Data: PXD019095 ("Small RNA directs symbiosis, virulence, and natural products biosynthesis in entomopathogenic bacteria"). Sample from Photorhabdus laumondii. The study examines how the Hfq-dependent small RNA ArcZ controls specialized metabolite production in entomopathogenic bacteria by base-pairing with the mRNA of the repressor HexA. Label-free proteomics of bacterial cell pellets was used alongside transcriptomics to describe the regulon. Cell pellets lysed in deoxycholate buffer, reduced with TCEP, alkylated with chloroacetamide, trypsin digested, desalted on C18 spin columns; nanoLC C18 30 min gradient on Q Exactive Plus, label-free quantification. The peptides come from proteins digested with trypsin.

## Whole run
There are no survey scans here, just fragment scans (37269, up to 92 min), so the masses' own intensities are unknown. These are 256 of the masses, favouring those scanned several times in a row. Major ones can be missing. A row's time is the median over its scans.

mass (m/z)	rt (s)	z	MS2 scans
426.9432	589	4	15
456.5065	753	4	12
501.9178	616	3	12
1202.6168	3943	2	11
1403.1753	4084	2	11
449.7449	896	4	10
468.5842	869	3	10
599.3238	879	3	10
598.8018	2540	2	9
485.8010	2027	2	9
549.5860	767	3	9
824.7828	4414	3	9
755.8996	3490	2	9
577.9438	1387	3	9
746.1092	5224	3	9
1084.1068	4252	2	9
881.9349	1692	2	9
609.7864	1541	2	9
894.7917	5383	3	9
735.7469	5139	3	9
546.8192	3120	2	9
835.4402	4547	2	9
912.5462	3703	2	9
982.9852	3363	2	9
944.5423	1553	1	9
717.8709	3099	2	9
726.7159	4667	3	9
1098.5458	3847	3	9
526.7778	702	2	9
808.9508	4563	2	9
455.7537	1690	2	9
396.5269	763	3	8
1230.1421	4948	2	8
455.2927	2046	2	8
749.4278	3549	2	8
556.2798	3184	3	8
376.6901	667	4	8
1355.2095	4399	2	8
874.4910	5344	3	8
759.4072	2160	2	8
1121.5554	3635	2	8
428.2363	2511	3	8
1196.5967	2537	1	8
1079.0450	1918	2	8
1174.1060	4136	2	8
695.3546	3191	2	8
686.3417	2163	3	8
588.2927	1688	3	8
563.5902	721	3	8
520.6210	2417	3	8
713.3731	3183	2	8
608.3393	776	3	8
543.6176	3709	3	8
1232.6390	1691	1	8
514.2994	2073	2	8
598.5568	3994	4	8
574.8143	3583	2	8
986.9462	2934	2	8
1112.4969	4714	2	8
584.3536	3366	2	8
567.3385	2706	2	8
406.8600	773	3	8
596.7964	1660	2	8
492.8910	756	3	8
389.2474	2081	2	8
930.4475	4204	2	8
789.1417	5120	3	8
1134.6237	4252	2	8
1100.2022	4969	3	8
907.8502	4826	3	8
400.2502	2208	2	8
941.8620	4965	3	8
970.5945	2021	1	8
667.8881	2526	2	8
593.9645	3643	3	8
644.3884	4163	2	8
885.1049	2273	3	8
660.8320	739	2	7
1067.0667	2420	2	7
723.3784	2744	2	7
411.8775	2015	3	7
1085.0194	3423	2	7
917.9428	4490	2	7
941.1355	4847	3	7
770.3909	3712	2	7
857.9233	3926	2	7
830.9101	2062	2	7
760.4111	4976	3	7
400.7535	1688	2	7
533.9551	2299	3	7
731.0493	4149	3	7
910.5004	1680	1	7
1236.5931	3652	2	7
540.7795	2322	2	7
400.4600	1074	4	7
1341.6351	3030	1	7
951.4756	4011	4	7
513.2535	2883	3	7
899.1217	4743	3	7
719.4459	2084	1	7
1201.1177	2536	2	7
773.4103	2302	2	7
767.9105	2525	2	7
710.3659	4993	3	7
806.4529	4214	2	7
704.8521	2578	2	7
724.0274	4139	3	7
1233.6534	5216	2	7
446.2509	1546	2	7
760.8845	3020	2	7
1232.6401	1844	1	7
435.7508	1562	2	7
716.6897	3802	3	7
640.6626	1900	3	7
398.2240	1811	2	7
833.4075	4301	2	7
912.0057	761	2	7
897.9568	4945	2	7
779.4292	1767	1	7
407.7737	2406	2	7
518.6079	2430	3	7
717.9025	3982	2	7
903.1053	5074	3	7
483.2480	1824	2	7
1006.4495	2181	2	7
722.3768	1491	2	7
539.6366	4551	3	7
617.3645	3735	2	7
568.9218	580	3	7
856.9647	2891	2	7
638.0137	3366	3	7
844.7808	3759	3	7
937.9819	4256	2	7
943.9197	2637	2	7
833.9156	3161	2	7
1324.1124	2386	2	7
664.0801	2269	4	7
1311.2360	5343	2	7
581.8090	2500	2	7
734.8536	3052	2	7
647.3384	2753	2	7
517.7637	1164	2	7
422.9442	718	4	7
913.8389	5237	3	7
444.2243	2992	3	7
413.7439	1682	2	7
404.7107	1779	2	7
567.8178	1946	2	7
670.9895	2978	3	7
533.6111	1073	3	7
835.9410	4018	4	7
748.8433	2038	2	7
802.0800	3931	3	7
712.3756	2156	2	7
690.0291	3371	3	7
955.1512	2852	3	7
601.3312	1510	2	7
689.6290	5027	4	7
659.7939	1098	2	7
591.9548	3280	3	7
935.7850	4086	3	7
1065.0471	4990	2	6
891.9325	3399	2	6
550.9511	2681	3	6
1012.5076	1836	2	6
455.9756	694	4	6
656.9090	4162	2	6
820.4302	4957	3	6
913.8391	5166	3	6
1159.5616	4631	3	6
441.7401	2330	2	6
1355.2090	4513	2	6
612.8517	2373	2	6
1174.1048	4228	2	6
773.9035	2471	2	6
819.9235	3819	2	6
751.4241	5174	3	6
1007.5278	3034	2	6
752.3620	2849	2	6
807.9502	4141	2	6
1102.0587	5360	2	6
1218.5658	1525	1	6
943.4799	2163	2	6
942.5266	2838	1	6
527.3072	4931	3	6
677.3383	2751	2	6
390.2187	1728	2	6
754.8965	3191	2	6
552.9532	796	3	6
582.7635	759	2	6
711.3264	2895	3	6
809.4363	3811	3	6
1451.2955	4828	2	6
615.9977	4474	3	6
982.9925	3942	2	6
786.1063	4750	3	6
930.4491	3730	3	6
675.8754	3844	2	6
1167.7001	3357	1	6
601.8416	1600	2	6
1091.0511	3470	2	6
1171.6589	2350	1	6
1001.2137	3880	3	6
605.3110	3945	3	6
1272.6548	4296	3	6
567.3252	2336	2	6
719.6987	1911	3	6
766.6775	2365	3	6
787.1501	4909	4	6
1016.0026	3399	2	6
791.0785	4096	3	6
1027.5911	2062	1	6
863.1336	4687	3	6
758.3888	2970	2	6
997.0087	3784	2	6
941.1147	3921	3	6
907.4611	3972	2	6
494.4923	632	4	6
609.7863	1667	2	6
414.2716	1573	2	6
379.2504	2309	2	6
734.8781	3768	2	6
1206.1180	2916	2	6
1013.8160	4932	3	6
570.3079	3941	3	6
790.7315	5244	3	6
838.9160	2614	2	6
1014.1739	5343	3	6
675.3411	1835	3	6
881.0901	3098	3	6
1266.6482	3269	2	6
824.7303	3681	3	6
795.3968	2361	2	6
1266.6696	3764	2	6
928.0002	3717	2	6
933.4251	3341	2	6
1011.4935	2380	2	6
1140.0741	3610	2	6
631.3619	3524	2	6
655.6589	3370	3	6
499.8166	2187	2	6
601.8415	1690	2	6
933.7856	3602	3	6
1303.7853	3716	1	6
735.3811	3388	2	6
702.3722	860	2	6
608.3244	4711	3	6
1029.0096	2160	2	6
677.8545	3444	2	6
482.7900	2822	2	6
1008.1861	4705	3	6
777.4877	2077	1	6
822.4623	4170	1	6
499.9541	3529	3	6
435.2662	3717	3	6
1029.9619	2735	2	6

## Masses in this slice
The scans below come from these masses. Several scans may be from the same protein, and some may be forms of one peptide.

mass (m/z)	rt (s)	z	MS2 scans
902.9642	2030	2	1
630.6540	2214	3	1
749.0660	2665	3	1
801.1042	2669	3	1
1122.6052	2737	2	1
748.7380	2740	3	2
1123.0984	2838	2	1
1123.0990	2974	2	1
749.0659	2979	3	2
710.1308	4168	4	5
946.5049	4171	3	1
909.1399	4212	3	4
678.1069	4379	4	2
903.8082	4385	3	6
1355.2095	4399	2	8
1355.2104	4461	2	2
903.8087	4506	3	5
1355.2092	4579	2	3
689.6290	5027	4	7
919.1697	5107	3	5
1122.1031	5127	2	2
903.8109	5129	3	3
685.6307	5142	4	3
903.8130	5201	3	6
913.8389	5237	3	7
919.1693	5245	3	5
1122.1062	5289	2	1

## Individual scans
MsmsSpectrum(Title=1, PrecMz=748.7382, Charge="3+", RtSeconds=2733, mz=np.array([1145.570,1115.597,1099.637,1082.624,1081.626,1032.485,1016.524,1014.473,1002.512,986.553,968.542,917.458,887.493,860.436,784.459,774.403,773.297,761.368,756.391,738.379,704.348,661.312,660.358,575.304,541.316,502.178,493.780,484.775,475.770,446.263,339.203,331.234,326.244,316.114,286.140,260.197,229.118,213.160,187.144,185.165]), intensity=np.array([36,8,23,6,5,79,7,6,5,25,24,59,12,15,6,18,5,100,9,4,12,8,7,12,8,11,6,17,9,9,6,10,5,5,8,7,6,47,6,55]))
Matched peaks: 260.197 = y2 +IK, 331.234 = y3 +A, 446.263 = y4 +D, 575.304 = y5 +E, 704.348 = y6 +E, 761.368 = y7 +G, 860.436 = y8 +V, 917.458 = y9 +G, 1032.485 = y10 +D, 1145.570 = y11 +I, 1016.524 = y19++, 213.160 = b2 +IV, 326.244 = b3 +I, 784.459 = b7, 986.553 = b9 +TT, 493.780 = b9++, 1099.637 = b10 +I, 1014.473 = y10-H2O, 968.542 = b9-H2O, 484.775 = b9-H2O++, 1081.626 = b10-H2O, 541.316 = b10-H2O++, 185.165 = a2, 229.118 = int. ID, 286.140 = int. IDG, 316.114 = int. GEE, 1082.624 = b10-H2O isotope
Matches:
1. IVINKDTTTIIDGVGEEDAIK, 0.99

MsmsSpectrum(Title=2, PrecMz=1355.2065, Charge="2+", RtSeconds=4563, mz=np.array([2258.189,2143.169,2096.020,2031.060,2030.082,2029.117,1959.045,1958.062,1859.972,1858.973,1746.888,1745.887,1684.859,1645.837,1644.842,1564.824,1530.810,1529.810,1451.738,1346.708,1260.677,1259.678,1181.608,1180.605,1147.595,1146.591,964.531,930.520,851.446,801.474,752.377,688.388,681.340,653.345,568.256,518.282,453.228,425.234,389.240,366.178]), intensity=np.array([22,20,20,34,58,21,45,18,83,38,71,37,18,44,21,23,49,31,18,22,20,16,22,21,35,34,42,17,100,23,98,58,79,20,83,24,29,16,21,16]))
Matched peaks: 389.240 = y3 +LEK, 518.282 = y4 +E, 688.388 = y6 +GL, 801.474 = y7 +I, 930.520 = y8 +E, 1146.591 = y10 +SE, 1259.678 = y11 +I, 1529.810 = y14 +GNV, 1644.842 = y15 +N[+0.9840], 1745.887 = y16 +T, 1858.973 = y17 +L, 453.228 = b4, 568.256 = b5 +D, 681.340 = b6 +I, 752.377 = b7 +A, 851.446 = b8 +V, 964.531 = b9 +L, 1180.605 = b11 +TN[+0.9840], 425.234 = a4, 653.345 = a6, 366.178 = int. LHD, 1147.595 = y10 isotope, 1181.608 = b11 isotope, 1260.677 = y11 isotope, 1530.810 = y14 isotope, 1746.888 = y16 isotope, 1859.972 = y17 isotope
Matches:
1. AMLHDIAVLTN[+0.9840]GNVISEEIGLELEK, 0.98

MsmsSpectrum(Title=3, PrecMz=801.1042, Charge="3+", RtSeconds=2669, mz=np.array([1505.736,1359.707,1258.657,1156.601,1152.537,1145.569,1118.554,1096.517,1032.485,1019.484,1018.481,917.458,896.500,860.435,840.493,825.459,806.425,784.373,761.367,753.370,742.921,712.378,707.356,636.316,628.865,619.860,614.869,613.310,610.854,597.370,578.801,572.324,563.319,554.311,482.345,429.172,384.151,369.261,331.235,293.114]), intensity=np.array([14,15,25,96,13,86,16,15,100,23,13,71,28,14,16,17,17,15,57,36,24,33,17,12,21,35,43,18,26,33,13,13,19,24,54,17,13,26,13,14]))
Compared with scan 1, the neutral mass is about 157.10 Da heavier. The peaks in common include scan 1's y3, y7, y8, y9, y10 and y11. Shifted by that mass, divided by the ion's charge: that scan's b9++ to 572.324 (b10++ here).
Matched peaks: 331.235 = y3 +AIK, 761.367 = y7, 860.435 = y8 +V, 917.458 = y9 +G, 1032.485 = y10 +D, 1145.569 = y11 +I, 1258.657 = y12 +I, 1359.707 = y13 +T, 369.261 = b3 +RIV, 482.345 = b4 +I, 597.370 = b5 +N[+0.9840], 840.493 = b7 +KD, 572.324 = b10++ +TTT, 628.865 = b11++ +I, 742.921 = b13++ +ID, 563.319 = b10-H2O++, 619.860 = b11-H2O++
Matches:
1. RIVIN[+0.9840]KDTTTIIDGVGEEDAIK, 0.90

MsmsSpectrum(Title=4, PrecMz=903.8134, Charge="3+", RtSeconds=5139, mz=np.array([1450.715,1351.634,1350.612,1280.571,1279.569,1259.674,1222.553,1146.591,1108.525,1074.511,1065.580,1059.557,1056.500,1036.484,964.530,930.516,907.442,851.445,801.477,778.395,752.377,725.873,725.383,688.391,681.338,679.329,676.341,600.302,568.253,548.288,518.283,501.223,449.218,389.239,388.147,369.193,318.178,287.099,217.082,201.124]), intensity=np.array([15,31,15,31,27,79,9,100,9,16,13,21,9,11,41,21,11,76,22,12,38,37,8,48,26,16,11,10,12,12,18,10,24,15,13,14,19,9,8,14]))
Matched peaks: 389.239 = y3 +LEK, 518.283 = y4 +E, 688.391 = y6 +GL, 801.477 = y7 +I, 930.516 = y8 +E, 1059.557 = y9 +E, 1146.591 = y10 +S, 1259.674 = y11 +I, 568.253 = b5, 681.338 = b6 +I, 752.377 = b7 +A, 851.445 = b8 +V, 964.530 = b9 +L, 1065.580 = b10 +T, 676.341 = b13++ +N[+0.9840]GN, 725.873 = b14++ +V, 201.124 = int. IS, 217.082 = int. TN[+0.9840], 287.099 = int. N[+0.9840]GN, 388.147 = int. TN[+0.9840]GN
Matches:
1. AMLHDIAVLTN[+0.9840]GNVISEEIGLELEK, 0.45
2. AMLHDIAVLTNGNVISEEIGLELEK with an M+1 precursor, 0.35
3. AMLHDIAVLTNGN[+0.9840]VISEEIGLELEK, 0.05

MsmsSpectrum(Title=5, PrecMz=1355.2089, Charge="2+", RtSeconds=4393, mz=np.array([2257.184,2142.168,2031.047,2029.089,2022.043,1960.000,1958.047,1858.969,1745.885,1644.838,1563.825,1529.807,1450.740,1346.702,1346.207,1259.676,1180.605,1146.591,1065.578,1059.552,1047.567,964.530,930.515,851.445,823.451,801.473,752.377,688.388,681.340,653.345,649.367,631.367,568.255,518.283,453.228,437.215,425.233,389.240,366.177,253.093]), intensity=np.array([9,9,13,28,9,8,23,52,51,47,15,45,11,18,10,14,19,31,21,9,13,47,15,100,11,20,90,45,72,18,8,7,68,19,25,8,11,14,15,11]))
Same precursor as scan 2, but 3 min earlier. Shared peaks include scan 2's y7, y8, y10, y11, y14, y15, y16 and y17.
Matched peaks: 389.240 = y3 +LEK, 518.283 = y4 +E, 631.367 = y5 +L, 688.388 = y6 +G, 801.473 = y7 +I, 930.515 = y8 +E, 1059.552 = y9 +E, 1146.591 = y10 +S, 1259.676 = y11 +I, 1529.807 = y14 +GNV, 1644.838 = y15 +N[+0.9840], 1745.885 = y16 +T, 1858.969 = y17 +L, 1958.047 = y18 +V, 2029.089 = y19 +A, 2142.168 = y20 +I, 2257.184 = y21 +D, 453.228 = b4, 568.255 = b5 +D, 681.340 = b6 +I, 752.377 = b7 +A, 851.445 = b8 +V, 964.530 = b9 +L, 1065.578 = b10 +T, 1180.605 = b11 +N[+0.9840], 1450.740 = b14 +GNV, 1563.825 = b15 +I, 1047.567 = b10-H2O, 425.233 = a4, 653.345 = a6, 823.451 = a8, 1346.207 = precursor-H2O++, 1346.702 = precursor-NH3++, 253.093 = int. HD, 366.177 = int. LHD, 437.215 = int. HDIA
Matches:
1. AMLHDIAVLTN[+0.9840]GNVISEEIGLELEK, 0.99

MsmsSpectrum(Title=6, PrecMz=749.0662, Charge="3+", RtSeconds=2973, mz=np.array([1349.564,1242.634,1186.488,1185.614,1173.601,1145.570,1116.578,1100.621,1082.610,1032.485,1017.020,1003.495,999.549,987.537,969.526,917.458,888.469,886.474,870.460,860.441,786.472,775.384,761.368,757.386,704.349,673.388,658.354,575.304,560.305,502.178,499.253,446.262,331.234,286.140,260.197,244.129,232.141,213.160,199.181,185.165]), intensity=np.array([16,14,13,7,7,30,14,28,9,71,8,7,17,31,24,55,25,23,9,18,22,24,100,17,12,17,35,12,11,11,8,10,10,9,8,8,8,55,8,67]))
Relative to scan 1, this peptide measures about 0.98 Da heavier. The peaks in common include scan 1's y4, y5, y6, y7, y8, y9, y10 and y11. Shifted by that mass, divided by the ion's charge: scan 1's b9 to 987.537, b10 to 1100.621, y19++ to 1017.020.
Matched peaks: 260.197 = y2 +IK, 331.234 = y3 +A, 446.262 = y4 +D, 575.304 = y5 +E, 704.349 = y6 +E, 761.368 = y7 +G, 860.441 = y8 +V, 917.458 = y9 +G, 1032.485 = y10 +D, 1145.570 = y11 +I, 1017.020 = y19++, 213.160 = b2 +IV, 987.537 = b9, 1100.621 = b10 +I, 969.526 = b9-H2O, 1082.610 = b10-H2O, 185.165 = a2, 244.129 = int. N[+0.9840]K, 286.140 = int. IDG
Matches:
1. IVIN[+0.9840]KDTTTIIDGVGEEDAIK, 0.90

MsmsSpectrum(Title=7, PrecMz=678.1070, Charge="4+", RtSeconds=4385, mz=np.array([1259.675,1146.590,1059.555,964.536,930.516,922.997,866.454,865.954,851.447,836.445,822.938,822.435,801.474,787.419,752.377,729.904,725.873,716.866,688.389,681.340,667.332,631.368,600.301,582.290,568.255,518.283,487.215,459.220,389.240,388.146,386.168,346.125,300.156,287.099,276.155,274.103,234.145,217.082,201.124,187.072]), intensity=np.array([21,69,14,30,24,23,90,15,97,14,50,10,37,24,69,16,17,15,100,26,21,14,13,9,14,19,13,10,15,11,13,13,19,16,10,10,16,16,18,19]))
The same neutral mass as scan 2, in a different charge state, but 3 min earlier. The peaks in common include that scan's b9, y3, y4, y6, y7, y8, y10 and y11.
Matched peaks: 276.155 = y2 +EK, 389.240 = y3 +L, 518.283 = y4 +E, 631.368 = y5 +L, 688.389 = y6 +G, 801.474 = y7 +I, 930.516 = y8 +E, 1059.555 = y9 +E, 1146.590 = y10 +S, 1259.675 = y11 +I, 836.445 = y23+++, 568.255 = b5, 681.340 = b6 +I, 752.377 = b7 +A, 851.447 = b8 +V, 964.536 = b9 +L, 725.873 = b14++, 582.290 = b11-NH3++, 667.332 = b13-H2O++, 716.866 = b14-H2O++, 201.124 = int. IS, 217.082 = int. TN[+0.9840], 274.103 = int. TN[+0.9840]G, 287.099 = int. N[+0.9840]GN, 300.156 = int. DIA, 346.125 = int. SEE, 386.168 = int. N[+0.9840]GNV, 388.146 = int. TN[+0.9840]GN
Matches:
1. AMLHDIAVLTN[+0.9840]GNVISEEIGLELEK, 0.80
2. AMLHDIAVLTNGN[+0.9840]VISEEIGLELEK, 0.10

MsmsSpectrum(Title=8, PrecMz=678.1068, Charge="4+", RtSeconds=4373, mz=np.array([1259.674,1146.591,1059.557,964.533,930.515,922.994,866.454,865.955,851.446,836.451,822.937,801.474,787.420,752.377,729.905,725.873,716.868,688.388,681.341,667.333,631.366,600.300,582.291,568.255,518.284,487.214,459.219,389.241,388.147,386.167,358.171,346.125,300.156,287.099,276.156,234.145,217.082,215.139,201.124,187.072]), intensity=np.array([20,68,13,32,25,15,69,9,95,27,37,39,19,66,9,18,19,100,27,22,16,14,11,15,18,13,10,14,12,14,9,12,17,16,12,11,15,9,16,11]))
The same neutral mass as scan 2, at another charge, but 3 min earlier. Recurring here: scan 2's b9, y3, y4, y6, y7, y8, y10 and y11.
Matched peaks: 276.156 = y2 +EK, 389.241 = y3 +L, 518.284 = y4 +E, 631.366 = y5 +L, 688.388 = y6 +G, 801.474 = y7 +I, 930.515 = y8 +E, 1059.557 = y9 +E, 1146.591 = y10 +S, 1259.674 = y11 +I, 836.451 = y23+++, 568.255 = b5, 681.341 = b6 +I, 752.377 = b7 +A, 851.446 = b8 +V, 964.533 = b9 +L, 725.873 = b14++, 582.291 = b11-NH3++, 667.333 = b13-H2O++, 716.868 = b14-H2O++, 201.124 = int. IS, 215.139 = int. LT, 217.082 = int. TN[+0.9840], 287.099 = int. N[+0.9840]GN, 300.156 = int. DIA, 346.125 = int. SEE, 386.167 = int. N[+0.9840]GNV, 388.147 = int. TN[+0.9840]GN
Matches:
1. AMLHDIAVLTN[+0.9840]GNVISEEIGLELEK, 0.85
2. AMLHDIAVLTNGN[+0.9840]VISEEIGLELEK, 0.10

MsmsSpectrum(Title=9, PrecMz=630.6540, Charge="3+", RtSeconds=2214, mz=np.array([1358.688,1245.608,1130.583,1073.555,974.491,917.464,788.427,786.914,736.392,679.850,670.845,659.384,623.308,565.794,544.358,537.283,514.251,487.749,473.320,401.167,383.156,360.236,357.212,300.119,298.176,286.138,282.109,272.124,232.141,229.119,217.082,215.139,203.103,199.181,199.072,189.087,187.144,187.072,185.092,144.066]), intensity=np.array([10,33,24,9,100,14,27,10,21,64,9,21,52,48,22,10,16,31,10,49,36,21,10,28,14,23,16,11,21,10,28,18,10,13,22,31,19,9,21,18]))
Matched peaks: 232.141 = y2 +GR, 360.236 = y3 +K, 473.320 = y4 +I, 544.358 = y5 +A, 659.384 = y6 +D, 788.427 = y7 +E, 917.464 = y8 +E, 974.491 = y9 +G, 487.749 = y9++, 1073.555 = y10 +V, 537.283 = y10++, 1130.583 = y11 +G, 565.794 = y11++, 1245.608 = y12 +D, 623.308 = y12++, 1358.688 = y13 +I, 679.850 = y13++, 736.392 = y14++ +I, 786.914 = y15++ +T, 217.082 = b2 +DT, 670.845 = y13-H2O++, 199.072 = b2-H2O, 300.119 = b3-H2O, 401.167 = b4-H2O, 514.251 = b5-H2O, 189.087 = a2, 185.092 = int. TT-H2O, 187.072 = int. GE, 187.144 = int. TI-CO, 203.103 = int. TT, 215.139 = int. TI, 229.119 = int. ID, 272.124 = int. DGV, 286.138 = int. IDG
Matches:
1. DTTTIIDGVGEEDAIKGR, 0.99

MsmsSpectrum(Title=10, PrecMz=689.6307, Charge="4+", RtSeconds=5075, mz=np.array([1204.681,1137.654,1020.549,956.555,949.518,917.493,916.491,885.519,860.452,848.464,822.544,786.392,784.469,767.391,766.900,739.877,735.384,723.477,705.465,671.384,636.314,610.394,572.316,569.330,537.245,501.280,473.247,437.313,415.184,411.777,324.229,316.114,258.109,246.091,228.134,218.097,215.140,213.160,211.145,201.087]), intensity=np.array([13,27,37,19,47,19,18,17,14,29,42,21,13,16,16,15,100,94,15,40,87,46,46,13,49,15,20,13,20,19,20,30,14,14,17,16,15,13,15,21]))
Matched peaks: 537.245 = y4, 636.314 = y5 +V, 735.384 = y6 +V, 848.464 = y7 +L, 949.518 = y8 +T, 1020.549 = y9 +A, 1204.681 = y11 +AL, 610.394 = b6, 723.477 = b7 +I, 822.544 = b8 +V, 411.777 = b8++, 1137.654 = b11 +AED, 569.330 = b11++, 473.247 = y4-CH4SO, 572.316 = y5-CH4SO, 671.384 = y6-CH4SO, 784.469 = y7-CH4SO, 885.519 = y8-CH4SO, 956.555 = y9-CH4SO, 705.465 = b7-H2O, 201.087 = int. AE, 211.145 = int. PL, 213.160 = int. IV, 215.140 = int. TL, 258.109 = int. GEA, 316.114 = int. AED, 324.229 = int. PLL, 415.184 = int. VAED, 437.313 = int. PLLI
Matches:
1. ASKPLLIVAEDVEGEALATLVVNTM[+15.9949]R, 0.90

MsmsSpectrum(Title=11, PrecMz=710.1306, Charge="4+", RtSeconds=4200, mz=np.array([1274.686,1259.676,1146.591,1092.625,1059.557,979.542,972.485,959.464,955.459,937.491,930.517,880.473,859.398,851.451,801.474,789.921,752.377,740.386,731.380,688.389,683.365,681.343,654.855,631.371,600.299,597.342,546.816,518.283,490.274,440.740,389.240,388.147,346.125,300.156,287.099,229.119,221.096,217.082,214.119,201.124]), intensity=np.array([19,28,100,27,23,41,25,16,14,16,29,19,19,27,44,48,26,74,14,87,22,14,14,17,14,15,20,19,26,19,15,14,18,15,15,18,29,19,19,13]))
Relative to scan 5, this peptide measures about 128.09 Da heavier. Recurring here: scan 5's y4, y5, y6, y7, y8, y9, y10 and y11. Shifted by that mass: scan 5's b7 to 880.473 (b8 here), b8 to 979.542 (b9 here), b9 to 1092.625 (b10 here).
Matched peaks: 389.240 = y3 +LEK, 518.283 = y4 +E, 631.371 = y5 +L, 688.389 = y6 +G, 801.474 = y7 +I, 930.517 = y8 +E, 1059.557 = y9 +E, 1146.591 = y10 +S, 1259.676 = y11 +I, 880.473 = b8, 440.740 = b8++, 979.542 = b9 +V, 490.274 = b9++, 1092.625 = b10 +L, 546.816 = b10++, 597.342 = b11++ +T, 654.855 = b12++ +N[+0.9840], 683.365 = b13++ +G, 740.386 = b14++ +N, 789.921 = b15++ +V, 731.380 = b14-H2O++, 201.124 = int. IS, 214.119 = int. NV, 217.082 = int. TN[+0.9840], 229.119 = int. DI, 287.099 = int. N[+0.9840]GN, 300.156 = int. DIA, 346.125 = int. SEE, 388.147 = int. TN[+0.9840]GN
Matches:
1. KAMLHDIAVLTN[+0.9840]GNVISEEIGLELEK, 0.95

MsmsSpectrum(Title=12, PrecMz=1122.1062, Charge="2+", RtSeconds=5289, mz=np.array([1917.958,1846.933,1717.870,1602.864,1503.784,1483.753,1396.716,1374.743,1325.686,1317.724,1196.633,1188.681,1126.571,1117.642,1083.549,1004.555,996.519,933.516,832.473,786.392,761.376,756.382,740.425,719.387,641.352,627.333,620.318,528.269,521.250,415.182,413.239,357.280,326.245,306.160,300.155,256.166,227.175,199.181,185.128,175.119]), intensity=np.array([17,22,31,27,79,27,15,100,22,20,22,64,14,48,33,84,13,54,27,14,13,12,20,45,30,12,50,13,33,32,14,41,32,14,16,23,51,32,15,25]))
Matched peaks: 175.119 = y1 +R, 306.160 = y2 +M, 521.250 = y4 +NT, 620.318 = y5 +V, 719.387 = y6 +V, 832.473 = y7 +L, 933.516 = y8 +T, 1004.555 = y9 +A, 1117.642 = y10 +L, 1188.681 = y11 +A, 1317.724 = y12 +E, 1374.743 = y13 +G, 1503.784 = y14 +E, 1602.864 = y15 +V, 1717.870 = y16 +D, 1846.933 = y17 +E, 1917.958 = y18 +A, 227.175 = b2 +LI, 326.245 = b3 +V, 641.352 = b6 +AED, 740.425 = b7 +V, 1126.571 = b11, 199.181 = a2, 185.128 = int. AL, 256.166 = int. ALA, 300.155 = int. VAE, 413.239 = int. IVAE, 415.182 = int. VAED
Matches:
1. LIVAEDVEGEALATLVVNTMR, 0.99

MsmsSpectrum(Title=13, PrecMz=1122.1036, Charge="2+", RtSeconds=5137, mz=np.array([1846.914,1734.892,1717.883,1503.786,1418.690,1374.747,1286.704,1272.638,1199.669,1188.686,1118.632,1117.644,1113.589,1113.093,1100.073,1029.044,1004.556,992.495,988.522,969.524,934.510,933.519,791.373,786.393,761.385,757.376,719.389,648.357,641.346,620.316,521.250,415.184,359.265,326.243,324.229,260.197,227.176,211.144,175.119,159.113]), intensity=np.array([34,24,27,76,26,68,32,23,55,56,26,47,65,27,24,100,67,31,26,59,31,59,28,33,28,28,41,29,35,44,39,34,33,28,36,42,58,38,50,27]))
The same precursor as scan 12, but 3 min earlier. Shared peaks include scan 12's y8, y9, y10, y11, y13, y14, y16 and y17.
Matched peaks: 175.119 = y1 +R, 521.250 = y4 +NTM, 620.316 = y5 +V, 719.389 = y6 +V, 933.519 = y8 +TL, 1004.556 = y9 +A, 1117.644 = y10 +L, 1188.686 = y11 +A, 1374.747 = y13 +GE, 1503.786 = y14 +E, 1717.883 = y16 +DV, 1846.914 = y17 +E, 227.176 = b2 +LI, 326.243 = b3 +V, 641.346 = b6 +AED, 1113.093 = precursor-H2O++, 1113.589 = precursor-NH3++, 415.184 = int. VAED, 934.510 = y8 isotope, 1118.632 = y10 isotope
Matches:
1. LIVAEDVEGEALATLVVNTMR, 0.99

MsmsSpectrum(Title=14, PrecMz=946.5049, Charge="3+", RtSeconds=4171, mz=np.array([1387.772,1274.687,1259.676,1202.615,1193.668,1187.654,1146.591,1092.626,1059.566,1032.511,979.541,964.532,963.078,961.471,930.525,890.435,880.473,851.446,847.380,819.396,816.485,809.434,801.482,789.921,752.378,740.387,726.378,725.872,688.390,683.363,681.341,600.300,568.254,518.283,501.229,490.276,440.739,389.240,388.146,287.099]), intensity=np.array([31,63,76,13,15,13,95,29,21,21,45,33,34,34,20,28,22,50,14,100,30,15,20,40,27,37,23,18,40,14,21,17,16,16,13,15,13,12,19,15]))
Same neutral mass as scan 11, in a different charge state and at about the same time. Shared peaks include that scan's b15++, y3, y4, y6, y8, y9, y10 and y11.
Matched peaks: 389.240 = y3 +LEK, 518.283 = y4 +E, 688.390 = y6 +GL, 930.525 = y8 +EI, 1059.566 = y9 +E, 1146.591 = y10 +S, 1259.676 = y11 +I, 809.434 = b7, 880.473 = b8 +A, 440.739 = b8++, 979.541 = b9 +V, 490.276 = b9++, 1092.626 = b10 +L, 1193.668 = b11 +T, 683.363 = b13++ +N[+0.9840]G, 740.387 = b14++ +N, 789.921 = b15++ +V, 287.099 = int. N[+0.9840]GN, 388.146 = int. TN[+0.9840]GN
Matches:
1. KAMLHDIAVLTN[+0.9840]GNVISEEIGLELEK, 0.90

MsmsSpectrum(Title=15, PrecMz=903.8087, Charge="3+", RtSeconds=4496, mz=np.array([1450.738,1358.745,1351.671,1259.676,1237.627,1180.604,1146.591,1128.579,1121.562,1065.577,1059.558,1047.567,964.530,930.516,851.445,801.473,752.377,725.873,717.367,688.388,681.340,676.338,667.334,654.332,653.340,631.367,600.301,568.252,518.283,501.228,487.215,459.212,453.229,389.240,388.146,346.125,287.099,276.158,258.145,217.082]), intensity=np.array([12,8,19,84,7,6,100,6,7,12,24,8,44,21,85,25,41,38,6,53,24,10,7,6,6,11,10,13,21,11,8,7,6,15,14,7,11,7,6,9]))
Same neutral mass as scan 5, at another charge, but 2 min later. Recurring here: scan 5's y4, y5, y6, y7, y8, y9, y10 and y11.
Matched peaks: 276.158 = y2 +EK, 389.240 = y3 +L, 518.283 = y4 +E, 631.367 = y5 +L, 688.388 = y6 +G, 801.473 = y7 +I, 930.516 = y8 +E, 1059.558 = y9 +E, 1146.591 = y10 +S, 1259.676 = y11 +I, 1358.745 = y12 +V, 453.229 = b4, 568.252 = b5 +D, 681.340 = b6 +I, 752.377 = b7 +A, 851.445 = b8 +V, 964.530 = b9 +L, 1065.577 = b10 +T, 1180.604 = b11 +N[+0.9840], 1237.627 = b12 +G, 1351.671 = b13 +N, 676.338 = b13++, 1450.738 = b14 +V, 725.873 = b14++, 258.145 = y2-H2O, 1128.579 = y10-H2O, 1047.567 = b10-H2O, 667.334 = b13-H2O++, 717.367 = b14-NH3++, 653.340 = a6, 217.082 = int. TN[+0.9840], 287.099 = int. N[+0.9840]GN, 346.125 = int. SEE, 388.146 = int. TN[+0.9840]GN, 459.212 = int. ISEE
Matches:
1. AMLHDIAVLTN[+0.9840]GNVISEEIGLELEK, 0.95

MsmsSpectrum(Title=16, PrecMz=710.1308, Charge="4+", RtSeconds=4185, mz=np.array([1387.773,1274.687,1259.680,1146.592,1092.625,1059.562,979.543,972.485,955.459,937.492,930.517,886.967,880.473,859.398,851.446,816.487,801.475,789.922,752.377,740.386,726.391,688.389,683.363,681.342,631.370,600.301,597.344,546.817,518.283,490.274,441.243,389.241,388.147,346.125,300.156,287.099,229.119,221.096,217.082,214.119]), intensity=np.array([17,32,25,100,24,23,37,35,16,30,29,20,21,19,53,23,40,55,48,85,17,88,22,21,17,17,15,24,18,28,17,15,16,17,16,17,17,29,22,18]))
The same precursor as scan 11 and at about the same time. The peaks in common include that scan's y4, y5, y6, y7, y8, y9, y10 and y11.
Matched peaks: 389.241 = y3 +LEK, 518.283 = y4 +E, 631.370 = y5 +L, 688.389 = y6 +G, 801.475 = y7 +I, 930.517 = y8 +E, 1059.562 = y9 +E, 1146.592 = y10 +S, 1259.680 = y11 +I, 880.473 = b8, 979.543 = b9 +V, 490.274 = b9++, 1092.625 = b10 +L, 546.817 = b10++, 597.344 = b11++ +T, 683.363 = b13++ +N[+0.9840]G, 740.386 = b14++ +N, 789.922 = b15++ +V, 214.119 = int. NV, 217.082 = int. TN[+0.9840], 229.119 = int. DI, 287.099 = int. N[+0.9840]GN, 300.156 = int. DIA, 346.125 = int. SEE, 388.147 = int. TN[+0.9840]GN
Matches:
1. KAMLHDIAVLTN[+0.9840]GNVISEEIGLELEK, 0.95

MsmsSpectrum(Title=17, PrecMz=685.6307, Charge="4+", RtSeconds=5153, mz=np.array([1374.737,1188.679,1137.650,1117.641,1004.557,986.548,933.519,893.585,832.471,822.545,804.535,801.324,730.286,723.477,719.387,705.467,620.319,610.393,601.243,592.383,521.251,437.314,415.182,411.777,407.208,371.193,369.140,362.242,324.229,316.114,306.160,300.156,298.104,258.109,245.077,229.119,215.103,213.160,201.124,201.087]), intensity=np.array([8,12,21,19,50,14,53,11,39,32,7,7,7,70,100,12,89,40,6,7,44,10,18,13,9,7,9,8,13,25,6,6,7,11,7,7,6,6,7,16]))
Against scan 10, this peptide measures about 16.00 Da lighter. The peaks in common include scan 10's b6, b7, b8, b8++ and b11. Shifted by that mass: scan 10's y4 to 521.251, y5 to 620.319, y6 to 719.387, y7 to 832.471, y8 to 933.519.
Matched peaks: 306.160 = y2 +MR, 407.208 = y3 +T, 521.251 = y4 +N, 620.319 = y5 +V, 719.387 = y6 +V, 832.471 = y7 +L, 933.519 = y8 +T, 1004.557 = y9 +A, 1117.641 = y10 +L, 1188.679 = y11 +A, 1374.737 = y13 +GE, 610.393 = b6, 723.477 = b7 +I, 362.242 = b7++, 822.545 = b8 +V, 411.777 = b8++, 893.585 = b9 +A, 1137.650 = b11 +ED, 986.548 = y9-H2O, 592.383 = b6-H2O, 705.467 = b7-H2O, 804.535 = b8-H2O, 201.087 = int. AE, 201.124 = int. VE-CO, 213.160 = int. IV, 215.103 = int. DV, 229.119 = int. VE, 245.077 = int. ED, 258.109 = int. GEA, 298.104 = int. AED-H2O, 300.156 = int. VAE, 316.114 = int. AED, 324.229 = int. PLL, 371.193 = int. GEAL, 415.182 = int. VAED, 437.314 = int. PLLI
Matches:
1. ASKPLLIVAEDVEGEALATLVVNTMR, 0.99

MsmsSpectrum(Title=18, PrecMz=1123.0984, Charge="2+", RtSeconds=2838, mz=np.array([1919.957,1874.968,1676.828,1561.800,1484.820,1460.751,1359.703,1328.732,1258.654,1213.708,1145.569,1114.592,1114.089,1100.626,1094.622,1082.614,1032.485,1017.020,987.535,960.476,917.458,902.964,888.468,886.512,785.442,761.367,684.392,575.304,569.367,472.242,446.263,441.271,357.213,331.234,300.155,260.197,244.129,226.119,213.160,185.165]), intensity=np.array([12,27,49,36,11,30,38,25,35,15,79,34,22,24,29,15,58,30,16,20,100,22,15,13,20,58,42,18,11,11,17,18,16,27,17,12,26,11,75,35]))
The same neutral mass as scan 6, at another charge, but 2 min earlier. Recurring here: scan 6's y3, y4, y5, y7, y9, y10, y11 and y19++.
Matched peaks: 260.197 = y2 +IK, 331.234 = y3 +A, 446.263 = y4 +D, 575.304 = y5 +E, 761.367 = y7 +GE, 917.458 = y9 +GV, 1032.485 = y10 +D, 1145.569 = y11 +I, 1258.654 = y12 +I, 1359.703 = y13 +T, 1460.751 = y14 +T, 1561.800 = y15 +T, 1676.828 = y16 +D, 902.964 = y17++ +K, 1919.957 = y18 +N[+0.9840], 960.476 = y18++, 1017.020 = y19++ +I, 213.160 = b2 +IV, 441.271 = b4 +IN[+0.9840], 569.367 = b5 +K, 684.392 = b6 +D, 785.442 = b7 +T, 987.535 = b9 +TT, 1100.626 = b10 +I, 1213.708 = b11 +I, 1328.732 = b12 +D, 1484.820 = b14 +GV, 1082.614 = b10-H2O, 185.165 = a2, 1114.089 = precursor-H2O++, 1114.592 = precursor-NH3++, 244.129 = int. N[+0.9840]K, 300.155 = int. DAI, 357.213 = int. IN[+0.9840]K, 472.242 = int. IN[+0.9840]KD
Matches:
1. IVIN[+0.9840]KDTTTIIDGVGEEDAIK, 0.99

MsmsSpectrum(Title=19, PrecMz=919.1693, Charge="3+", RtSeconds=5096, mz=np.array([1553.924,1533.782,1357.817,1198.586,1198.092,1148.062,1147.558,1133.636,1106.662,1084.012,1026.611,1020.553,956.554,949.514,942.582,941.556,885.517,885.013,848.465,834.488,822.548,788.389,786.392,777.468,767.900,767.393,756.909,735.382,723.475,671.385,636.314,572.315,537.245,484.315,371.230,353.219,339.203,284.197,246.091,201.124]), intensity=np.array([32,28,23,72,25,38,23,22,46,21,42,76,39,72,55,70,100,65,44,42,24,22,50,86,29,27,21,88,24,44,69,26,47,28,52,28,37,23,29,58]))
Same neutral mass as scan 10, in a different charge state and at about the same time. The peaks in common include scan 10's b7, b8, y4, y5, y6, y7, y8 and y9.
Matched peaks: 537.245 = y4, 636.314 = y5 +V, 735.382 = y6 +V, 848.465 = y7 +L, 949.514 = y8 +T, 1020.553 = y9 +A, 1133.636 = y10 +L, 723.475 = b7, 822.548 = b8 +V, 572.315 = y5-CH4SO, 671.385 = y6-CH4SO, 885.517 = y8-CH4SO, 956.554 = y9-CH4SO, 767.900 = b15-NH3++, 284.197 = int. IVA
Matches:
1. ASKPLLIVAEDVEGEALATLVVNTM[+15.9949]R, 0.90

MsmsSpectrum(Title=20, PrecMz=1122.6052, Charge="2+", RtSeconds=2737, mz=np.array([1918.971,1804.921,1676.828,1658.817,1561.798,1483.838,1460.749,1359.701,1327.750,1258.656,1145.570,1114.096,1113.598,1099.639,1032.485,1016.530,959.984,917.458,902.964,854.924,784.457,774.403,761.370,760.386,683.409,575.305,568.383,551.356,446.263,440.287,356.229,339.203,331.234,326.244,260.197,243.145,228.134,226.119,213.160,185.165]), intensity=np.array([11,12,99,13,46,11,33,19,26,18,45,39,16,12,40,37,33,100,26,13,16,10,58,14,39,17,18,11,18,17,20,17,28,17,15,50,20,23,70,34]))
The same neutral mass as scan 1, in a different charge state and at about the same time. Recurring here: that scan's y3, y4, y5, y7, y9, y10, y11 and y19++.
Matched peaks: 260.197 = y2 +IK, 331.234 = y3 +A, 446.263 = y4 +D, 575.305 = y5 +E, 761.370 = y7 +GE, 917.458 = y9 +GV, 1032.485 = y10 +D, 1145.570 = y11 +I, 1258.656 = y12 +I, 1359.701 = y13 +T, 1460.749 = y14 +T, 1561.798 = y15 +T, 1676.828 = y16 +D, 1804.921 = y17 +K, 902.964 = y17++, 1918.971 = y18 +N, 959.984 = y18++, 1016.530 = y19++ +I, 213.160 = b2 +IV, 326.244 = b3 +I, 440.287 = b4 +N, 568.383 = b5 +K, 683.409 = b6 +D, 784.457 = b7 +T, 1099.639 = b10 +TTI, 1327.750 = b12 +ID, 1483.838 = b14 +GV, 1658.817 = y16-H2O, 551.356 = b5-NH3, 185.165 = a2, 1113.598 = precursor-H2O++, 1114.096 = precursor-NH3++, 228.134 = int. IN, 243.145 = int. NK, 356.229 = int. INK
Matches:
1. IVINKDTTTIIDGVGEEDAIK, 0.99

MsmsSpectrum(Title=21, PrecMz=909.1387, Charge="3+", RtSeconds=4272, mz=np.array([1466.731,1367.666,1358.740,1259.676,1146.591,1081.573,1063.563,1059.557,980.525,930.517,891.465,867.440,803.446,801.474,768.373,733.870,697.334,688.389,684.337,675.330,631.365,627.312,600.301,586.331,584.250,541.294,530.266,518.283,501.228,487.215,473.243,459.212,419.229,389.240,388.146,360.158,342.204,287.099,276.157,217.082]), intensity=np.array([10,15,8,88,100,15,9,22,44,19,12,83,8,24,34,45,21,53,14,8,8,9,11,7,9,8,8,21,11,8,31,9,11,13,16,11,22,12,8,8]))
Against scan 15, the neutral mass is about 15.99 Da heavier. The peaks in common include that scan's y5, y6, y7, y8, y9, y10, y11 and y12. Shifted by that mass: scan 15's b5 to 584.250, b6 to 697.334, b7 to 768.373, b8 to 867.440, b9 to 980.525.
Matched peaks: 276.157 = y2 +EK, 389.240 = y3 +L, 518.283 = y4 +E, 631.365 = y5 +L, 688.389 = y6 +G, 801.474 = y7 +I, 930.517 = y8 +E, 1059.557 = y9 +E, 1146.591 = y10 +S, 1259.676 = y11 +I, 1358.740 = y12 +V, 584.250 = b5, 697.334 = b6 +I, 768.373 = b7 +A, 867.440 = b8 +V, 980.525 = b9 +L, 1081.573 = b10 +T, 541.294 = b10++, 627.312 = b12++ +N[+0.9840]G, 1367.666 = b13 +N, 684.337 = b13++, 1466.731 = b14 +V, 733.870 = b14++, 803.446 = b8-CH4SO, 1063.563 = b10-H2O, 675.330 = b13-H2O++, 217.082 = int. TN[+0.9840], 287.099 = int. N[+0.9840]GN, 388.146 = int. TN[+0.9840]GN, 459.212 = int. ISEE
Matches:
1. AM[+15.9949]LHDIAVLTN[+0.9840]GNVISEEIGLELEK, 0.90

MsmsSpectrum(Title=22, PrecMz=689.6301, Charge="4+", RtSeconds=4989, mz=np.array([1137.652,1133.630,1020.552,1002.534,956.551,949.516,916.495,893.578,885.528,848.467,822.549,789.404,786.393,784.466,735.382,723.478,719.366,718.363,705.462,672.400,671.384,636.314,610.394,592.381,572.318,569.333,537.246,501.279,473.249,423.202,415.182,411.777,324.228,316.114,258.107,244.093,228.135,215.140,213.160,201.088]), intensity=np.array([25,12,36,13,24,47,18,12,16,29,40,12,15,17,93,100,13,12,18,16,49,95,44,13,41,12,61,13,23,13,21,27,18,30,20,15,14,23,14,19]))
The same precursor as scan 10. Shared peaks include scan 10's b11, b11++, y4, y5, y6, y7, y8 and y9.
Matched peaks: 423.202 = y3 +TM[+15.9949]R, 537.246 = y4 +N, 636.314 = y5 +V, 735.382 = y6 +V, 848.467 = y7 +L, 949.516 = y8 +T, 1020.552 = y9 +A, 1133.630 = y10 +L, 610.394 = b6, 723.478 = b7 +I, 822.549 = b8 +V, 411.777 = b8++, 893.578 = b9 +A, 1137.652 = b11 +ED, 569.333 = b11++, 473.249 = y4-CH4SO, 572.318 = y5-CH4SO, 671.384 = y6-CH4SO, 718.363 = y6-NH3, 784.466 = y7-CH4SO, 885.528 = y8-CH4SO, 956.551 = y9-CH4SO, 1002.534 = y9-H2O, 592.381 = b6-H2O, 705.462 = b7-H2O, 201.088 = int. AE, 213.160 = int. IV, 215.140 = int. TL, 258.107 = int. GEA, 316.114 = int. AED, 324.228 = int. PLL, 415.182 = int. VAED
Matches:
1. ASKPLLIVAEDVEGEALATLVVNTM[+15.9949]R, 0.99

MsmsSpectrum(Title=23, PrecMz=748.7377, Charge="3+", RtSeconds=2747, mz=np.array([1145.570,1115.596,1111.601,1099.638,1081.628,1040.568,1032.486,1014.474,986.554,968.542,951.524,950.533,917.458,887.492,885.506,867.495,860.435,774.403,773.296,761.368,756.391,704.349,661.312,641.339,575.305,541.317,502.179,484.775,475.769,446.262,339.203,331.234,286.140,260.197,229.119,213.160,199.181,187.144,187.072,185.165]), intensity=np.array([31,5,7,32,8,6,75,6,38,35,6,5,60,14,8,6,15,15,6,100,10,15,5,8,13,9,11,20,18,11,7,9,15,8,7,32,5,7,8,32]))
Same precursor as scan 1 and at about the same time. Shared peaks include scan 1's y4, y5, y6, y7, y8, y9, y10 and y11.
Matched peaks: 260.197 = y2 +IK, 331.234 = y3 +A, 446.262 = y4 +D, 575.305 = y5 +E, 704.349 = y6 +E, 761.368 = y7 +G, 860.435 = y8 +V, 917.458 = y9 +G, 1032.486 = y10 +D, 1145.570 = y11 +I, 213.160 = b2 +IV, 885.506 = b8, 986.554 = b9 +T, 1099.638 = b10 +I, 1014.474 = y10-H2O, 867.495 = b8-H2O, 968.542 = b9-H2O, 484.775 = b9-H2O++, 1081.628 = b10-H2O, 541.317 = b10-H2O++, 185.165 = a2, 187.072 = int. GE, 229.119 = int. ID, 286.140 = int. IDG
Matches:
1. IVINKDTTTIIDGVGEEDAIK, 0.99

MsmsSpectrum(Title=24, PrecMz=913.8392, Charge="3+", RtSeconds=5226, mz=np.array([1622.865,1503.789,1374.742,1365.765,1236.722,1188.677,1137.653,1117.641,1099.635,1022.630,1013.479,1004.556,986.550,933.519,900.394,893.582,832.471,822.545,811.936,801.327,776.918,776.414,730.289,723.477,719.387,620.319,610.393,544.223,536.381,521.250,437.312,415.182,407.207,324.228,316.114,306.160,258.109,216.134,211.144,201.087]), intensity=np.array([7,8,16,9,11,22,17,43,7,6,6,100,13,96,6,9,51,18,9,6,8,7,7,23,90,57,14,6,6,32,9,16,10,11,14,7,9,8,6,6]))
Same neutral mass as scan 17, in a different charge state. Recurring here: that scan's y5, y6, y7, y8, y9, y10, y11 and y13.
Matched peaks: 306.160 = y2 +MR, 407.207 = y3 +T, 521.250 = y4 +N, 620.319 = y5 +V, 719.387 = y6 +V, 832.471 = y7 +L, 933.519 = y8 +T, 1004.556 = y9 +A, 1117.641 = y10 +L, 1188.677 = y11 +A, 1374.742 = y13 +GE, 1503.789 = y14 +E, 610.393 = b6, 723.477 = b7 +I, 822.545 = b8 +V, 893.582 = b9 +A, 1022.630 = b10 +E, 1137.653 = b11 +D, 1236.722 = b12 +V, 1365.765 = b13 +E, 776.414 = b15++ +GE, 1622.865 = b16 +A, 811.936 = b16++, 986.550 = y9-H2O, 1099.635 = y10-H2O, 201.087 = int. AE, 211.144 = int. PL, 216.134 = int. SK, 258.109 = int. GEA, 316.114 = int. AED, 324.228 = int. PLL, 415.182 = int. VAED, 437.312 = int. PLLI, 536.381 = int. PLLIV, 776.918 = b15++ isotope
Matches:
1. ASKPLLIVAEDVEGEALATLVVNTMR, 0.99

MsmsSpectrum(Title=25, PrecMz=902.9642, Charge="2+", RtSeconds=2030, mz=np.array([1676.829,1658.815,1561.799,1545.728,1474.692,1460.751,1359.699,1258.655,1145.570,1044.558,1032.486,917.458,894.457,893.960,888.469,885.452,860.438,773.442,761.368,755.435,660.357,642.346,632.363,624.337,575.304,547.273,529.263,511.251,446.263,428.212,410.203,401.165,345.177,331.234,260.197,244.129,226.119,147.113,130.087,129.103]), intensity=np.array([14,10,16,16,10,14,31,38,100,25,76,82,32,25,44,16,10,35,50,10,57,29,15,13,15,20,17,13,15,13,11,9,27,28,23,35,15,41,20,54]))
Relative to scan 23, this peptide measures about 439.28 Da lighter. Shared peaks include that scan's y3, y4, y5, y7, y8, y9, y10 and y11. Moved by the same mass: that scan's b9 to 547.273 (b5 here), b10 to 660.357 (b6 here).
Matched peaks: 147.113 = y1 +K, 260.197 = y2 +I, 331.234 = y3 +A, 446.263 = y4 +D, 575.304 = y5 +E, 761.368 = y7 +GE, 860.438 = y8 +V, 917.458 = y9 +G, 1032.486 = y10 +D, 1145.570 = y11 +I, 1258.655 = y12 +I, 1460.751 = y14 +TT, 1561.799 = y15 +T, 1676.829 = y16 +D, 244.129 = b2 +KD, 345.177 = b3 +T, 547.273 = b5 +TT, 660.357 = b6 +I, 773.442 = b7 +I, 888.469 = b8 +D, 1044.558 = b10 +GV, 1474.692 = b14, 1545.728 = b15 +A, 1658.815 = b16 +I, 129.103 = y1-H2O, 130.087 = y1-NH3, 226.119 = b2-H2O, 428.212 = b4-H2O, 529.263 = b5-H2O, 642.346 = b6-H2O, 755.435 = b7-H2O, 632.363 = a6, 893.960 = precursor-H2O++, 894.457 = precursor-NH3++
Matches:
1. KDTTTIIDGVGEEDAIK, 0.99

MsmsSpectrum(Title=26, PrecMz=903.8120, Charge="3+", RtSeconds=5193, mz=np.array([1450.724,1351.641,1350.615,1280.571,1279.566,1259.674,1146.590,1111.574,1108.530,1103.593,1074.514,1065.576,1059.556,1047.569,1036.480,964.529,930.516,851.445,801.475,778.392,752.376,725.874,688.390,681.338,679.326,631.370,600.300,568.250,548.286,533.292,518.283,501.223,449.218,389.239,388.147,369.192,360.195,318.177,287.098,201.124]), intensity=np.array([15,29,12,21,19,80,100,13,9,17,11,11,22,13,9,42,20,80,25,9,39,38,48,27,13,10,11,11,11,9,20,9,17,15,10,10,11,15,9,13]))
The same precursor as scan 15, but 12 min later. The peaks in common include scan 15's y4, y5, y6, y7, y8, y9, y10 and y11.
Matched peaks: 389.239 = y3 +LEK, 518.283 = y4 +E, 631.370 = y5 +L, 688.390 = y6 +G, 801.475 = y7 +I, 930.516 = y8 +E, 1059.556 = y9 +E, 1146.590 = y10 +S, 1259.674 = y11 +I, 568.250 = b5, 681.338 = b6 +I, 752.376 = b7 +A, 851.445 = b8 +V, 964.529 = b9 +L, 1065.576 = b10 +T, 533.292 = b10++, 1450.724 = b14, 725.874 = b14++, 1047.569 = b10-H2O, 201.124 = int. IS, 287.098 = int. N[+0.9840]GN, 388.147 = int. TN[+0.9840]GN
Matches:
1. AMLHDIAVLTN[+0.9840]GNVISEEIGLELEK, 0.75
2. AMLHDIAVLTNGN[+0.9840]VISEEIGLELEK, 0.10
3. AMLHDIAVLTNGNVISEEIGLELEK with an M+1 precursor, 0.05

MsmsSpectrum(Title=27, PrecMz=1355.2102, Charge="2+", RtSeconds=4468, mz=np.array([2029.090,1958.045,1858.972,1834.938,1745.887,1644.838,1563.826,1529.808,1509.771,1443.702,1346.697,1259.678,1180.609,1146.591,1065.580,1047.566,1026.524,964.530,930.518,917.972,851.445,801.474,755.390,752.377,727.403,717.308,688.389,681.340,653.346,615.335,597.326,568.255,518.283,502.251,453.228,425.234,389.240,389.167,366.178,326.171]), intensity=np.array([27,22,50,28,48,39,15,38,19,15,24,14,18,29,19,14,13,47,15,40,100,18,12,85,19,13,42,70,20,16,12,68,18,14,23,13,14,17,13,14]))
Same neutral mass as scan 15, in a different charge state and at about the same time. Shared peaks include scan 15's b11, y3, y4, y6, y7, y8, y10 and y11.
Matched peaks: 389.240 = y3 +LEK, 518.283 = y4 +E, 688.389 = y6 +GL, 801.474 = y7 +I, 930.518 = y8 +E, 1146.591 = y10 +SE, 1259.678 = y11 +I, 1529.808 = y14 +GNV, 1644.838 = y15 +N[+0.9840], 1745.887 = y16 +T, 1858.972 = y17 +L, 1958.045 = y18 +V, 2029.090 = y19 +A, 453.228 = b4, 568.255 = b5 +D, 681.340 = b6 +I, 752.377 = b7 +A, 851.445 = b8 +V, 964.530 = b9 +L, 1065.580 = b10 +T, 1180.609 = b11 +N[+0.9840], 1563.826 = b15, 1047.566 = b10-H2O, 425.234 = a4, 653.346 = a6, 1346.697 = precursor-NH3++, 366.178 = int. LHD
Matches:
1. AMLHDIAVLTN[+0.9840]GNVISEEIGLELEK, 0.99

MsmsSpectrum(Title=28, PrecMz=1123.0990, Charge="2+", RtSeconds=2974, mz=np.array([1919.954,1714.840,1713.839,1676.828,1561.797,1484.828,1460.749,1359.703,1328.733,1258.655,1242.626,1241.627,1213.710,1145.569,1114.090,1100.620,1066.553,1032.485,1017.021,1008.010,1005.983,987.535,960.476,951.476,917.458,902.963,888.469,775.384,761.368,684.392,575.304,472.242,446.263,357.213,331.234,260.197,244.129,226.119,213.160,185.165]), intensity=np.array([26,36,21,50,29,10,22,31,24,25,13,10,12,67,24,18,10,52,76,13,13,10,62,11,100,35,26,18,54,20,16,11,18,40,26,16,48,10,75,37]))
The same precursor as scan 18, but 2 min later. The peaks in common include scan 18's y13, y14, y15, y16, y17++, y18, y18++ and y19++.
Matched peaks: 260.197 = y2 +IK, 331.234 = y3 +A, 446.263 = y4 +D, 575.304 = y5 +E, 761.368 = y7 +GE, 917.458 = y9 +GV, 1032.485 = y10 +D, 1145.569 = y11 +I, 1258.655 = y12 +I, 1359.703 = y13 +T, 1460.749 = y14 +T, 1561.797 = y15 +T, 1676.828 = y16 +D, 902.963 = y17++ +K, 1919.954 = y18 +N[+0.9840], 960.476 = y18++, 1017.021 = y19++ +I, 1066.553 = y20++ +V, 213.160 = b2 +IV, 684.392 = b6, 987.535 = b9 +TTT, 1100.620 = b10 +I, 1213.710 = b11 +I, 1328.733 = b12 +D, 1484.828 = b14 +GV, 1241.627 = y12-NH3, 951.476 = y18-H2O++, 1008.010 = y19-H2O++, 185.165 = a2, 1114.090 = precursor-H2O++, 244.129 = int. N[+0.9840]K, 357.213 = int. IN[+0.9840]K, 472.242 = int. IN[+0.9840]KD, 1242.626 = y12-NH3 isotope
Matches:
1. IVIN[+0.9840]KDTTTIIDGVGEEDAIK, 0.99

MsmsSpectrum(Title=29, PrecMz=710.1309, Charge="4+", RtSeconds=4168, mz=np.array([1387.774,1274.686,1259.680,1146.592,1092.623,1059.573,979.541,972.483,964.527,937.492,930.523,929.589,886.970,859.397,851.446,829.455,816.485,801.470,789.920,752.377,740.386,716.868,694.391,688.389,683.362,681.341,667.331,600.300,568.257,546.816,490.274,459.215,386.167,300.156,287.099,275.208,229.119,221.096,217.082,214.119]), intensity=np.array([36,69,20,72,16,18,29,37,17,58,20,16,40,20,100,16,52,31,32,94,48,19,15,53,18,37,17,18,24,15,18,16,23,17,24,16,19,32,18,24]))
The same neutral mass and time as scan 11, whose b14++, b15++, y6, y7, y8, y9, y10 and y11 recur. So this is probably the same peptide, though this scan can't settle it alone.
Matched peaks: none made
Matches: unknown

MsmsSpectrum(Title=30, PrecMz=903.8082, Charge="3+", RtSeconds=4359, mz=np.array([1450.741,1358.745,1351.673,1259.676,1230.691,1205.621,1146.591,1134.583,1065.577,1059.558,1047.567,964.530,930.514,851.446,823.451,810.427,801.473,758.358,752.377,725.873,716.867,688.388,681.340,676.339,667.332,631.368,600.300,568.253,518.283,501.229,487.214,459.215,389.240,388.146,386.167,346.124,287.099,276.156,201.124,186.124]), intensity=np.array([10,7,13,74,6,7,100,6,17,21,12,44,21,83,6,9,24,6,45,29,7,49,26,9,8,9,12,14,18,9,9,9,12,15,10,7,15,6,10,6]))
The same neutral mass as scan 5, in a different charge state. Shared peaks include scan 5's y4, y5, y6, y7, y8, y9, y10 and y11.
Matched peaks: 276.156 = y2 +EK, 389.240 = y3 +L, 518.283 = y4 +E, 631.368 = y5 +L, 688.388 = y6 +G, 801.473 = y7 +I, 930.514 = y8 +E, 1059.558 = y9 +E, 1146.591 = y10 +S, 1259.676 = y11 +I, 1358.745 = y12 +V, 568.253 = b5, 681.340 = b6 +I, 752.377 = b7 +A, 851.446 = b8 +V, 964.530 = b9 +L, 1065.577 = b10 +T, 1351.673 = b13 +N[+0.9840]GN, 676.339 = b13++, 1450.741 = b14 +V, 725.873 = b14++, 1047.567 = b10-H2O, 667.332 = b13-H2O++, 716.867 = b14-H2O++, 823.451 = a8, 201.124 = int. IS, 287.099 = int. N[+0.9840]GN, 346.124 = int. SEE, 386.167 = int. N[+0.9840]GNV, 388.146 = int. TN[+0.9840]GN, 459.215 = int. ISEE
Matches:
1. AMLHDIAVLTN[+0.9840]GNVISEEIGLELEK, 0.80
2. AMLHDIAVLTNGN[+0.9840]VISEEIGLELEK, 0.15

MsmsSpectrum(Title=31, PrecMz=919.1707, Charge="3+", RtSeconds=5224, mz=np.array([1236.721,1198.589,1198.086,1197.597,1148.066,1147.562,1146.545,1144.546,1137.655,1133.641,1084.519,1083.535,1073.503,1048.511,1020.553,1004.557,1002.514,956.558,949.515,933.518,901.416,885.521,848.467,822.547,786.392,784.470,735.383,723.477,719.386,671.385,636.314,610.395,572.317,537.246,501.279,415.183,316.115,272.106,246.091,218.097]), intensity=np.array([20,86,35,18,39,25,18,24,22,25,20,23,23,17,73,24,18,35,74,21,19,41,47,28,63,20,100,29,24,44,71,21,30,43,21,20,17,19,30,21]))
The same neutral mass as scan 22, at another charge, but 4 min later. Recurring here: scan 22's b11, y4, y5, y6, y7, y8, y9 and y10.
Matched peaks: 537.246 = y4, 636.314 = y5 +V, 735.383 = y6 +V, 848.467 = y7 +L, 949.515 = y8 +T, 1020.553 = y9 +A, 1133.641 = y10 +L, 610.395 = b6, 723.477 = b7 +I, 822.547 = b8 +V, 1137.655 = b11 +AED, 1236.721 = b12 +V, 572.317 = y5-CH4SO, 671.385 = y6-CH4SO, 784.470 = y7-CH4SO, 885.521 = y8-CH4SO, 956.558 = y9-CH4SO, 316.115 = int. AED, 415.183 = int. VAED
Matches:
1. ASKPLLIVAEDVEGEALATLVVNTM[+15.9949]R, 0.90

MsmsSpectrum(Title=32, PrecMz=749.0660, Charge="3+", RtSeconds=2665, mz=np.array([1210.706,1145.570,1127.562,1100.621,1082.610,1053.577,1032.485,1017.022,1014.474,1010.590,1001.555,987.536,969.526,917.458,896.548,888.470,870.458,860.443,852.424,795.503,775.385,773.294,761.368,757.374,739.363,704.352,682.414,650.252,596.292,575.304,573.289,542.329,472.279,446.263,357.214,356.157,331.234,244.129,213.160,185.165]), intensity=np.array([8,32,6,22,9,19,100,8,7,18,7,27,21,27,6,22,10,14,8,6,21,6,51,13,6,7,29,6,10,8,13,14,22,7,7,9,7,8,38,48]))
The same precursor as scan 6, but 5 min earlier. Recurring here: scan 6's y5, y6, y7, y8, y9, y10, y11 and y19++.
Matched peaks: 331.234 = y3 +AIK, 446.263 = y4 +D, 575.304 = y5 +E, 704.352 = y6 +E, 761.368 = y7 +G, 860.443 = y8 +V, 917.458 = y9 +G, 1032.485 = y10 +D, 1145.570 = y11 +I, 573.289 = y11++, 1017.022 = y19++, 213.160 = b2 +IV, 987.536 = b9, 1100.621 = b10 +I, 1014.474 = y10-H2O, 1127.562 = y11-H2O, 969.526 = b9-H2O, 1082.610 = b10-H2O, 185.165 = a2, 244.129 = int. N[+0.9840]K, 357.214 = int. IN[+0.9840]K
Matches:
1. IVIN[+0.9840]KDTTTIIDGVGEEDAIK, 0.90

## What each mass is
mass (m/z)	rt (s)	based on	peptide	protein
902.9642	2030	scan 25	KDTTTIIDGVGEEDAIK	groEL
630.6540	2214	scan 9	DTTTIIDGVGEEDAIKGR	groEL
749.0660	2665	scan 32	IVIN[+0.9840]KDTTTIIDGVGEEDAIK	groEL
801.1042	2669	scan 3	RIVIN[+0.9840]KDTTTIIDGVGEEDAIK	groEL
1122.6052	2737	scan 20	IVINKDTTTIIDGVGEEDAIK	groEL
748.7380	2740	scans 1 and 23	IVINKDTTTIIDGVGEEDAIK	groEL
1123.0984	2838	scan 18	IVIN[+0.9840]KDTTTIIDGVGEEDAIK	groEL
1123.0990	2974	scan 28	IVIN[+0.9840]KDTTTIIDGVGEEDAIK	groEL
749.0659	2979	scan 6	IVIN[+0.9840]KDTTTIIDGVGEEDAIK	groEL
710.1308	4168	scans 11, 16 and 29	KAMLHDIAVLTN[+0.9840]GNVISEEIGLELEK	groEL
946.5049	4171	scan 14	KAMLHDIAVLTN[+0.9840]GNVISEEIGLELEK	groEL
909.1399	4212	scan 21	AM[+15.9949]LHDIAVLTN[+0.9840]GNVISEEIGLELEK	groEL
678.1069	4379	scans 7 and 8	AMLHDIAVLTN[+0.9840]GNVISEEIGLELEK (site uncertain)	groEL
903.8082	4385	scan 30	AMLHDIAVLTN[+0.9840]GNVISEEIGLELEK (site uncertain)	groEL
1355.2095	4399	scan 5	AMLHDIAVLTN[+0.9840]GNVISEEIGLELEK	groEL
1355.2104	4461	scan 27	AMLHDIAVLTN[+0.9840]GNVISEEIGLELEK	groEL
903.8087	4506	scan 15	AMLHDIAVLTN[+0.9840]GNVISEEIGLELEK	groEL
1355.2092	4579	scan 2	AMLHDIAVLTN[+0.9840]GNVISEEIGLELEK	groEL
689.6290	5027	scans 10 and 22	ASKPLLIVAEDVEGEALATLVVNTM[+15.9949]R	groEL
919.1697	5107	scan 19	ASKPLLIVAEDVEGEALATLVVNTM[+15.9949]R	groEL
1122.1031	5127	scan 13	LIVAEDVEGEALATLVVNTMR	groEL
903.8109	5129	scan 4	AMLHDIAVLTN[+0.9840]GNVISEEIGLELEK (uncertain)	groEL
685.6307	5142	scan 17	ASKPLLIVAEDVEGEALATLVVNTMR	groEL
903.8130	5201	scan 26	AMLHDIAVLTN[+0.9840]GNVISEEIGLELEK (uncertain)	groEL
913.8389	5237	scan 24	ASKPLLIVAEDVEGEALATLVVNTMR	groEL
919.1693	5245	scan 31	ASKPLLIVAEDVEGEALATLVVNTM[+15.9949]R	groEL
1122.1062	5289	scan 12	LIVAEDVEGEALATLVVNTMR	groEL

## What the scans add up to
- Scans 1, 2, 3, 4, 5, 6, 7, 8, 9, 10, 11, 12, 13, 14, 15, 16, 17, 18, 19, 20, 21, 22, 23, 24, 25, 26, 27, 28, 30, 31 and 32: 8 peptides of Chaperonin GroEL (groEL, Q7MAZ7). These scans cover residues 243-268, 286-311 and 322-345 of its 548 residues.